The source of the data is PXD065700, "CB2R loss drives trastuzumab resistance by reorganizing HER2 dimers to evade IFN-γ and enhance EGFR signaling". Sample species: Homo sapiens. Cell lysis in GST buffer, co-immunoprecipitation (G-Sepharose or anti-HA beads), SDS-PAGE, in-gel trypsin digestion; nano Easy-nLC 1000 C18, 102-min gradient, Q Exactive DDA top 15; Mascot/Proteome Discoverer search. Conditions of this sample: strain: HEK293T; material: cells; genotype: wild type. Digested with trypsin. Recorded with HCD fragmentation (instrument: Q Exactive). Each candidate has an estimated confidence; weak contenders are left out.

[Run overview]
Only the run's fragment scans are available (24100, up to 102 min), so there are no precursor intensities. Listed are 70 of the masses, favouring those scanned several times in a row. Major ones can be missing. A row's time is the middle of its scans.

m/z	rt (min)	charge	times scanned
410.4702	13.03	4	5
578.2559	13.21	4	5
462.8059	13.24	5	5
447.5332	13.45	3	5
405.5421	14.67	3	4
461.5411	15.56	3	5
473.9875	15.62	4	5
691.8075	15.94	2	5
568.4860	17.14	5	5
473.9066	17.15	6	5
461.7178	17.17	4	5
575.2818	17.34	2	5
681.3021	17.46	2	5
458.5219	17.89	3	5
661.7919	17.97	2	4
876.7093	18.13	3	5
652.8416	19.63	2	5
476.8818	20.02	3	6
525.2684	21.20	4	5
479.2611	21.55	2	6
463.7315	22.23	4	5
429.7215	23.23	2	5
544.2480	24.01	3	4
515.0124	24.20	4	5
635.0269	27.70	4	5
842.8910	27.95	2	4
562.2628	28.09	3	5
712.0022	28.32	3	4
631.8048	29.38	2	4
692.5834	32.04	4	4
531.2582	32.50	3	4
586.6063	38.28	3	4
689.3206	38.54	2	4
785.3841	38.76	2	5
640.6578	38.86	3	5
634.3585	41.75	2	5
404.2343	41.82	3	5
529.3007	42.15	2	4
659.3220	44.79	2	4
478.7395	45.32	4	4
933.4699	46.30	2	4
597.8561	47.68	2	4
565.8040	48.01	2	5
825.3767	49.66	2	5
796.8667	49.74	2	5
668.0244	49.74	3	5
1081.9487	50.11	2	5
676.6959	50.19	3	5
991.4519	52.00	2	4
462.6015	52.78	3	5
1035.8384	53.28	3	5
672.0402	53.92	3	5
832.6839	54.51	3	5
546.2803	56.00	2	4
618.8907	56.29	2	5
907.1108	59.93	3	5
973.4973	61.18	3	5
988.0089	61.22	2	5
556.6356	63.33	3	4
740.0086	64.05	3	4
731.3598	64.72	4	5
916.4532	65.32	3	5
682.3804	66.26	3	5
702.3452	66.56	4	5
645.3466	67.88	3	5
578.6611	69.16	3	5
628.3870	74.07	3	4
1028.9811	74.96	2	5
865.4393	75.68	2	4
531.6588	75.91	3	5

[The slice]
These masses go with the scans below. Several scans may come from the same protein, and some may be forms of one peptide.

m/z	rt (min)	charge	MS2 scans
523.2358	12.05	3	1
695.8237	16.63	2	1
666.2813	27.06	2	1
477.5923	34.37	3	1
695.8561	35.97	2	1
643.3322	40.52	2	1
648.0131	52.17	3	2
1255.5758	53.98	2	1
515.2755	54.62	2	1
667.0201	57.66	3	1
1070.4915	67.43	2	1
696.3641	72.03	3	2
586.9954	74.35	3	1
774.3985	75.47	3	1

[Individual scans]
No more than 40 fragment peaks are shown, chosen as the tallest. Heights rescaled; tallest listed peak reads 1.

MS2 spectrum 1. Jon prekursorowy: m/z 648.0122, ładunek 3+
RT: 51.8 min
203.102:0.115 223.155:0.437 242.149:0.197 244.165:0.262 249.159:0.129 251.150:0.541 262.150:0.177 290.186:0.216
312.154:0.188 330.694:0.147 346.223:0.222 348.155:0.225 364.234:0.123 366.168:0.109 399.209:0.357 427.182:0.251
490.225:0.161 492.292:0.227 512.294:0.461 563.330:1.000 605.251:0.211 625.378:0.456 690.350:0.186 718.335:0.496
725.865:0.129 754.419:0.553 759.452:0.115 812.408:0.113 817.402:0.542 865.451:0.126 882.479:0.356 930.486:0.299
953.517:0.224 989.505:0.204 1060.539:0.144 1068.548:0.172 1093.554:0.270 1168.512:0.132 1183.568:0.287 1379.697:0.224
Call: HLLQAPVDDAQEILHSR
Match probability: 99%
Matched peaks: 223.155: a2, 242.149: internal LQ, 251.150: b2, 262.150: y2, 312.154: internal PVD, 330.694: b6++, 346.223: b3-H2O, 364.234: b3, 399.209: y3, 427.182: internal PVDD, 492.292: b4, 512.294: y4, 563.330: b5, 625.378: y5, 690.350: y12++, 725.865: y13++, 754.419: y6, 759.452: b7, 865.451: y7-NH3, 882.479: y7, 953.517: y8, 989.505: b9, 1060.539: b10, 1068.548: y9, 1183.568: y10, 1379.697: y12
Another precursor seems to contribute: TTYLVLDEADR, 2+, precursor 648.33. Ions: 203.102: b2, 366.168: b3, 490.225: y4, 605.251: y5, 718.335: y6, 817.402: y7, 930.486: y8, 1093.554: y9

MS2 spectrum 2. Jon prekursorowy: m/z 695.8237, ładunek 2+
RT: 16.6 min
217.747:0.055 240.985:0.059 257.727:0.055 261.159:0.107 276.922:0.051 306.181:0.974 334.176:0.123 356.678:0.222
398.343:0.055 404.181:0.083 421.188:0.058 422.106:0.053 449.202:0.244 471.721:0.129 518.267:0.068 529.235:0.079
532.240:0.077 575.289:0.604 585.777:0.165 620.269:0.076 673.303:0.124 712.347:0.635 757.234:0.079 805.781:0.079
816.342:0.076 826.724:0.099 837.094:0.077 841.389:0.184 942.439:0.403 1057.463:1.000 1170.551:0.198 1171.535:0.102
Call: [Carbamidomethyl]-YIDTEHGGSQAR
Match probability: 85%
Matched peaks: 306.181: a2, 334.176: b2, 356.678: y7++, 449.202: b3, 471.721: y9++, 518.267: y5, 529.235: y10++, 532.240: b4-H2O, 575.289: y6, 585.777: y11++, 712.347: y7, 841.389: y8, 942.439: y9, 1057.463: y10, 1170.551: y11

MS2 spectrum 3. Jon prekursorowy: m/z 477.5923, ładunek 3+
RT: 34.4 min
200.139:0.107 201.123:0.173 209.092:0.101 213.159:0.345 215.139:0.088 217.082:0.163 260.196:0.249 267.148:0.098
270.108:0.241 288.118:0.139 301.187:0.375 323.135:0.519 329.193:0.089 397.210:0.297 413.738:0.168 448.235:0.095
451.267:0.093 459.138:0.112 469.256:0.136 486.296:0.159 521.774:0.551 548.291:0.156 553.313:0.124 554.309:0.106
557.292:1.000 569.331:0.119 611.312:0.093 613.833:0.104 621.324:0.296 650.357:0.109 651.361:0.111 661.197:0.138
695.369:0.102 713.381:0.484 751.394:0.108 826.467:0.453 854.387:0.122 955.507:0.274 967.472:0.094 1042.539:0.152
Call: VIASE[Carbamidomethyl]LGSMPELK
Match probability: 20%
Next best: [Carbamidomethyl]-VIASELGSMPELK - 15%
The fragments leave the site open.
Matched peaks (best match): 213.159: b2, 260.196: y2, 486.296: y4, 557.292: b5

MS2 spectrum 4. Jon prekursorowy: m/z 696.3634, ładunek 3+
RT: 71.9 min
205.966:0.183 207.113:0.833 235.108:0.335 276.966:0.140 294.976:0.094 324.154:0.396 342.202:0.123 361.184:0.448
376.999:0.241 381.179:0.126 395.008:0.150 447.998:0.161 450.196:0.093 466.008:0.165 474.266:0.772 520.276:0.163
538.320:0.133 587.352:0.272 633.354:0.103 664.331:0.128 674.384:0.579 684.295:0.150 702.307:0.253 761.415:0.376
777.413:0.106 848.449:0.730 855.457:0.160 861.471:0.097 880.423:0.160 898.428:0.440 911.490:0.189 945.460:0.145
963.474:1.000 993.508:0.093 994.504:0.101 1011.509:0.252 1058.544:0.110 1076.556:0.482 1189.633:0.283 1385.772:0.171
Call: SFSGPPEPVLLDSSSILADR
Match probability: 99%
Matched peaks: 207.113: a2, 235.108: b2, 324.154: internal PPE, 342.202: internal LLD, 361.184: y3, 381.179: internal GPPE, 474.266: y4, 520.276: internal PPEPV, 538.320: internal PVLLD, 587.352: y5, 674.384: y6, 684.295: b7-H2O, 702.307: b7, 761.415: y7, 848.449: y8, 880.423: b9-H2O, 898.428: b9, 945.460: y9-H2O, 963.474: y9, 993.508: b10-H2O, 994.504: b10-H2O isotope, 1011.509: b10, 1058.544: y10-H2O, 1076.556: y10, 1189.633: y11, 1385.772: y13

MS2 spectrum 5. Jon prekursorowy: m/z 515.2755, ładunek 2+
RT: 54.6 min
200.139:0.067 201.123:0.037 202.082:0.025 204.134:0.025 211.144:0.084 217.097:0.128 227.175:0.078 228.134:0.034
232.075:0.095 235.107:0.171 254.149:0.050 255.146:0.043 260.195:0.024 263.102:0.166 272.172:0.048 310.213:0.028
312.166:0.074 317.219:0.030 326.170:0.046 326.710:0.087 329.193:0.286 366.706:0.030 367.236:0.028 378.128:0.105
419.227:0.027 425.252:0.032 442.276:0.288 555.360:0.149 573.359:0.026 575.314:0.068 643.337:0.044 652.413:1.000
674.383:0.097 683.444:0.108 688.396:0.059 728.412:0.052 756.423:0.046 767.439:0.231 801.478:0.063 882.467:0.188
Call: FDDPLLGPR
Match probability: 99%
Matched peaks: 211.144: internal PL, 227.175: internal LL, 235.107: a2, 255.146: y2-NH3, 263.102: b2, 272.172: y2, 312.166: y3-NH3, 326.170: internal DPL, 326.710: y6++, 329.193: y3, 378.128: b3, 425.252: y4-NH3, 442.276: y4, 555.360: y5, 652.413: y6, 767.439: y7, 882.467: y8

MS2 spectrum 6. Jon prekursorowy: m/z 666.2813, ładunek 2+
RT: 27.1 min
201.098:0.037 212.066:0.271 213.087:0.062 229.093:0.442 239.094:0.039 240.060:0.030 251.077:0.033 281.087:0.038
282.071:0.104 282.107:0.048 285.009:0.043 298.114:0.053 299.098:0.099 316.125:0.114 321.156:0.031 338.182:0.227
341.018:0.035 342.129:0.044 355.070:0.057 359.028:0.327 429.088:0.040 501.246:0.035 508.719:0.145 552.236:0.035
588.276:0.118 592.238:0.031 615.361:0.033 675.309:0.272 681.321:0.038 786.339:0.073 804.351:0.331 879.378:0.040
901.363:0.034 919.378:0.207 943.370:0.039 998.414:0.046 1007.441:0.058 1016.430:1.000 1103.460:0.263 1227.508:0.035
Call: NNSPDESSYYR
Match probability: 99%
Matched peaks: 201.098: a2, 212.066: b2-NH3, 213.087: internal PD, 229.093: b2, 298.114: b3-H2O, 299.098: b3-NH3, 316.125: b3, 321.156: y2-NH3, 338.182: y2, 342.129: internal PDE, 501.246: y3, 508.719: y8++, 552.236: y9++, 588.276: y4, 675.309: y5, 786.339: y6-H2O, 804.351: y6, 901.363: y7-H2O, 919.378: y7, 998.414: y8-H2O, 1016.430: y8, 1103.460: y9

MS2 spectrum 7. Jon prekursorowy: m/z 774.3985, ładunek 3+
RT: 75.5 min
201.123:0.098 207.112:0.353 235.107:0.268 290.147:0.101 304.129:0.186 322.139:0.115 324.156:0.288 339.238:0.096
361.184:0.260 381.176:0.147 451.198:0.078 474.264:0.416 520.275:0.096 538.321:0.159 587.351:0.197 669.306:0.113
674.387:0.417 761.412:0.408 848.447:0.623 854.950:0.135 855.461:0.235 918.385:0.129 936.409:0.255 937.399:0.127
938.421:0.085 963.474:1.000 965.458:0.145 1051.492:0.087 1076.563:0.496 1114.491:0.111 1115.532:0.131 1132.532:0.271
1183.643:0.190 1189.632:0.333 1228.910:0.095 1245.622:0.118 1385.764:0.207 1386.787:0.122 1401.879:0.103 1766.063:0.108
Compared with scan 4, this peptide measures about 234.11 Da heavier. The peaks in common include that scan's y5, y6, y7, y8, y9, y10, y11 and y13. Moved by the same mass: scan 4's b7 to 936.409 (b9 here), b9 to 1132.532 (b11 here), b10 to 1245.622 (b12 here).
Call: AYSFSGPPEPVLLDSSSILADR
Match probability: 99%
Matched peaks: 201.123: internal SI, 207.112: a2, 235.107: b2, 290.147: y2, 304.129: b3-H2O, 322.139: b3, 324.156: internal PPE, 361.184: y3, 381.176: internal GPPE, 451.198: b4-H2O, 474.264: y4, 520.275: internal PPEPV, 538.321: internal PVLLD, 587.351: y5, 674.387: y6, 761.412: y7, 848.447: y8, 854.950: y16++, 918.385: b9-H2O, 936.409: b9, 963.474: y9, 1076.563: y10, 1132.532: b11, 1189.632: y11, 1245.622: b12, 1385.764: y13

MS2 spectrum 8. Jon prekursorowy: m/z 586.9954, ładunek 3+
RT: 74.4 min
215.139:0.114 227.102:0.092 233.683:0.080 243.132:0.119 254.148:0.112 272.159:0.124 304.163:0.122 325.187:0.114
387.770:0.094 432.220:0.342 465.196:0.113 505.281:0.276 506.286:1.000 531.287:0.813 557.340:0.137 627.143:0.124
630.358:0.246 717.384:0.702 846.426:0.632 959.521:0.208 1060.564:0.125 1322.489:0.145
Call: ALASLATATLESVVQER
Match probability: 99%
Matched peaks: 215.139: internal TL, 243.132: internal LE, 254.148: internal LAS-H2O, 272.159: internal LAS, 304.163: y2, 325.187: b4-H2O, 432.220: y3, 531.287: y4, 630.358: y5, 717.384: y6, 846.426: y7, 959.521: y8, 1060.564: y9

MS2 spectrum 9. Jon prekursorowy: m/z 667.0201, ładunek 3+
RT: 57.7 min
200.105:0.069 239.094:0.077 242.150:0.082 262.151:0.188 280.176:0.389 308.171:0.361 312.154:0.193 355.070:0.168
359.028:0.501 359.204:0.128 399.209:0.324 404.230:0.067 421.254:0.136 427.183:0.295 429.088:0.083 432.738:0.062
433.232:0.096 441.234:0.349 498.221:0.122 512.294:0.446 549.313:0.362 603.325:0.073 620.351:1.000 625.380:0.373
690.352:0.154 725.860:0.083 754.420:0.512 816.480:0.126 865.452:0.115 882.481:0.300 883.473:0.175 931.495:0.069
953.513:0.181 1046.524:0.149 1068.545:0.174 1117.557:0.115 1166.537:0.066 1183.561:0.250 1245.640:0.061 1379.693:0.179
Call: [Carbamidomethyl]-HLLQAPVDDAQEILHSR
Match probability: 45%
Next best: H[Carbamidomethyl]LLQAPVDDAQEILHSR - 25%
The fragments leave the site open.
Matched peaks (best match): 200.105: internal QA, 242.150: internal LQ, 262.151: y2, 280.176: a2, 308.171: b2, 312.154: internal PVD, 359.204: b6++, 399.209: y3, 421.254: b3, 427.183: internal PVDD, 432.738: y7-H2O++, 433.232: y7-NH3++, 498.221: internal PVDDA, 512.294: y4, 549.313: b4, 603.325: b5-NH3, 620.351: b5, 625.380: y5, 690.352: y12++, 725.860: y13++, 754.420: y6, 816.480: b7, 865.452: y7-NH3, 882.481: y7, 931.495: b8, 953.513: y8, 1046.524: b9, 1068.545: y9, 1117.557: b10, 1166.537: y10-NH3, 1183.561: y10, 1245.640: b11, 1379.693: y12

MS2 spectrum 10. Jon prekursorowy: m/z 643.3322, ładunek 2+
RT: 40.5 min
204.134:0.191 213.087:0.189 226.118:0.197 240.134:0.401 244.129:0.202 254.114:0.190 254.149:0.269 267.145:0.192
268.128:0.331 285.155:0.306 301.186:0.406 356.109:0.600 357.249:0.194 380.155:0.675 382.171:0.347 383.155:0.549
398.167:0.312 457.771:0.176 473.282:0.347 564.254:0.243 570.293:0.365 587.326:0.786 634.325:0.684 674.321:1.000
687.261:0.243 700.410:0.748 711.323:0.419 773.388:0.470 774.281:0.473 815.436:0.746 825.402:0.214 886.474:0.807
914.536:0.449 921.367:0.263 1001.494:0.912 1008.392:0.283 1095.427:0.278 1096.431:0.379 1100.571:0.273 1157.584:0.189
Call: QGVDADINGLRQ
Match probability: 99%
Matched peaks: 267.145: b3-H2O, 268.128: b3-NH3, 285.155: b3, 382.171: b4-H2O, 383.155: b4-NH3, 473.282: y4, 570.293: b11++, 587.326: y5, 634.325: prec-H2O++, 700.410: y6, 815.436: y7, 886.474: y8, 1001.494: y9, 1100.571: y10, 1157.584: y11

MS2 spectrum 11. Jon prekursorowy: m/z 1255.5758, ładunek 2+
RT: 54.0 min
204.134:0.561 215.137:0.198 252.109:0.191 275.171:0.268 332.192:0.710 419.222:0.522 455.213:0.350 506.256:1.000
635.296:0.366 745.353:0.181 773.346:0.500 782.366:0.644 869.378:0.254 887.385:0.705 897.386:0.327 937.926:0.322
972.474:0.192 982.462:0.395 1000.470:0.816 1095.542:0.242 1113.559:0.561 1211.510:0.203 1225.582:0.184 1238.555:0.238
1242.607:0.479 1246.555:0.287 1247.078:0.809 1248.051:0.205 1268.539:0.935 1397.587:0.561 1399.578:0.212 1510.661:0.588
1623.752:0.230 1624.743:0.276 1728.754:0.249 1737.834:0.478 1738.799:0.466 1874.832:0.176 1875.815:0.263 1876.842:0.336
Call: EIETYHNLLEGGQEDFESSGAGK
Match probability: 99%
Matched peaks: 204.134: y2, 215.137: a2, 252.109: internal HN, 275.171: y3, 332.192: y4, 419.222: y5, 455.213: b4-H2O, 506.256: y6, 635.296: y7, 745.353: a6, 773.346: b6, 782.366: y8, 869.378: b7-H2O, 887.385: b7, 897.386: y9, 937.926: y18++, 972.474: a8, 982.462: b8-H2O, 1000.470: b8, 1095.542: b9-H2O, 1113.559: b9, 1211.510: y12, 1225.582: b10-NH3, 1242.607: b10, 1246.555: prec-H2O++, 1268.539: y13, 1397.587: y14, 1510.661: y15, 1623.752: y16, 1624.743: y16 isotope, 1728.754: b15, 1874.832: y18, 1875.815: b16

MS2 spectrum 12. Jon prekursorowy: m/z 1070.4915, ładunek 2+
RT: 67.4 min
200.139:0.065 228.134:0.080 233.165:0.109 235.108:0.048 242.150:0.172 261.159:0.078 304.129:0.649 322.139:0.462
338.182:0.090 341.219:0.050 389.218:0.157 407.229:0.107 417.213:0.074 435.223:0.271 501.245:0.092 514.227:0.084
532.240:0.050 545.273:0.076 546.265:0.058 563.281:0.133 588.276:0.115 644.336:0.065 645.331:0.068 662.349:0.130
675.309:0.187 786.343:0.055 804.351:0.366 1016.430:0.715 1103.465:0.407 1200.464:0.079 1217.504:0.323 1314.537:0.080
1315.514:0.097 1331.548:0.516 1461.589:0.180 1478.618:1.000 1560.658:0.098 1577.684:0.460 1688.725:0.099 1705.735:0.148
Compared with scan 6, this peptide measures about 808.42 Da heavier. Shared peaks include that scan's y2, y3, y4, y5, y6, y8 and y9.
Call: SSFLQVFNNSPDESSYYR
Match probability: 99%
Matched peaks: 200.139: internal QV-CO, 228.134: internal QV, 233.165: internal FL-CO, 235.108: internal SF, 242.150: internal LQ, 261.159: internal FL, 304.129: b3-H2O, 322.139: b3, 338.182: y2, 341.219: internal LQV, 389.218: internal FLQ, 407.229: a4, 417.213: b4-H2O, 435.223: b4, 501.245: y3, 545.273: b5-H2O, 563.281: b5, 588.276: y4, 644.336: b6-H2O, 662.349: b6, 675.309: y5, 786.343: y6-H2O, 804.351: y6, 1016.430: y8, 1103.465: y9, 1217.504: y10, 1331.548: y11, 1461.589: y12-NH3, 1478.618: y12, 1560.658: y13-NH3, 1577.684: y13, 1688.725: y14-NH3, 1705.735: y14

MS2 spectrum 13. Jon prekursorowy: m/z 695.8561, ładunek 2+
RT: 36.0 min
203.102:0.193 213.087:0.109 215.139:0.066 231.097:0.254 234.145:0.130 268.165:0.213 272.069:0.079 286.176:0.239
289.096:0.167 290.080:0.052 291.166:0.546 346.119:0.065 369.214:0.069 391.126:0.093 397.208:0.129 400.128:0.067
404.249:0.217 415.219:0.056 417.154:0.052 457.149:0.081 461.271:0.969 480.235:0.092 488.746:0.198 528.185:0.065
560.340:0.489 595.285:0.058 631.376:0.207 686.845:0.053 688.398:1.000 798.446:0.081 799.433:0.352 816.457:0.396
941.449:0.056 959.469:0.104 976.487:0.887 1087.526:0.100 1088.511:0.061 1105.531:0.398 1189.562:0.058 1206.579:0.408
Call: ALTEC[Carbamidomethyl]QGAVGLGSK
Match probability: 99%
Matched peaks: 203.102: internal TE-CO, 213.087: internal TE-H2O, 215.139: internal LT, 231.097: internal TE, 234.145: y2, 268.165: b3-H2O, 272.069: internal EC[Carbamidomethyl]-H2O, 286.176: b3, 289.096: internal C[Carbamidomethyl]Q, 290.080: internal EC[Carbamidomethyl], 291.166: y3, 346.119: internal C[Carbamidomethyl]QG, 391.126: internal TEC[Carbamidomethyl], 397.208: b4-H2O, 404.249: y4, 415.219: b4, 417.154: internal C[Carbamidomethyl]QGA, 461.271: y5, 480.235: y10-NH3++, 488.746: y10++, 560.340: y6, 631.376: y7, 686.845: prec-H2O++, 688.398: y8, 798.446: y9-H2O, 799.433: y9-NH3, 816.457: y9, 959.469: y10-NH3, 976.487: y10, 1087.526: y11-H2O, 1088.511: y11-NH3, 1105.531: y11, 1206.579: y12

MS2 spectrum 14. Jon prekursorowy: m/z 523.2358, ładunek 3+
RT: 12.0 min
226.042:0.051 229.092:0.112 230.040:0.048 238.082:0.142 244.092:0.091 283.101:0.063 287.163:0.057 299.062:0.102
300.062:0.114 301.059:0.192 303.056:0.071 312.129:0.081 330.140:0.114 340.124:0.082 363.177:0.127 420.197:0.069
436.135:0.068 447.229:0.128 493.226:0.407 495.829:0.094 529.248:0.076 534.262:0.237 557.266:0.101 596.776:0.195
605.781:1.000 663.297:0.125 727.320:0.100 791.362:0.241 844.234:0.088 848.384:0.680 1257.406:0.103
Call: GGGGEPGAHGGAESGASGR
Match probability: 99%
Matched peaks: 229.092: b4, 244.092: internal GGE, 340.124: b5-H2O, 363.177: internal PGAH, 420.197: internal PGAHG, 447.229: y5, 493.226: y11++, 534.262: y6, 596.776: y14-H2O++, 605.781: y14++, 663.297: y7, 727.320: y17++, 791.362: y9, 848.384: y10

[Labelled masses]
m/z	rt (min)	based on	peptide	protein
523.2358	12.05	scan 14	GGGGEPGAHGGAESGASGR	ZNF703
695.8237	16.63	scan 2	[Carbamidomethyl]-YIDTEHGGSQAR	SEC23A
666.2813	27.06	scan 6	NNSPDESSYYR	SEC23A (or a close relative)
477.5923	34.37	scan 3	VIASE[Carbamidomethyl]LGSMPELK (only a guess)	LARS1, if the peptide is right
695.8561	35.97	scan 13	ALTEC[Carbamidomethyl]QGAVGLGSK	TRNAU1AP
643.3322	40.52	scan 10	QGVDADINGLRQ	KRT9 (or a close relative), a contaminant
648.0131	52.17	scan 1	HLLQAPVDDAQEILHSR	SEC23A
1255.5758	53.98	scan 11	EIETYHNLLEGGQEDFESSGAGK	KRT9 (or a close relative), a contaminant
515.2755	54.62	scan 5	FDDPLLGPR	LARS1
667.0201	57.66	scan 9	[Carbamidomethyl]-HLLQAPVDDAQEILHSR (only a guess)	SEC23A, if the peptide is right
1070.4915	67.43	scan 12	SSFLQVFNNSPDESSYYR	SEC23A
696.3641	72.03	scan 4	SFSGPPEPVLLDSSSILADR	SEC23A
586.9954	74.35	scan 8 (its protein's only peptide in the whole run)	ALASLATATLESVVQER	POLR3C (rests on one peptide)
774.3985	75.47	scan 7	AYSFSGPPEPVLLDSSSILADR	SEC23A

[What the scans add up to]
- Scans 1, 2, 4, 6, 7 and 12: 6 peptides of Protein transport protein Sec23A (SEC23A, Q15436). These scans cover residues 587-604, 625-646, 683-699 and 705-716 of its 765 residues. 1 of the peptides could also come from a close relative. Scan 9 may belong here too.
- Scans 10 and 11: 2 peptides of Keratin, type I cytoskeletal 9 (KRT9, P35527), a common contaminant. These scans cover residues 251-262 and 450-472 of its 623 residues.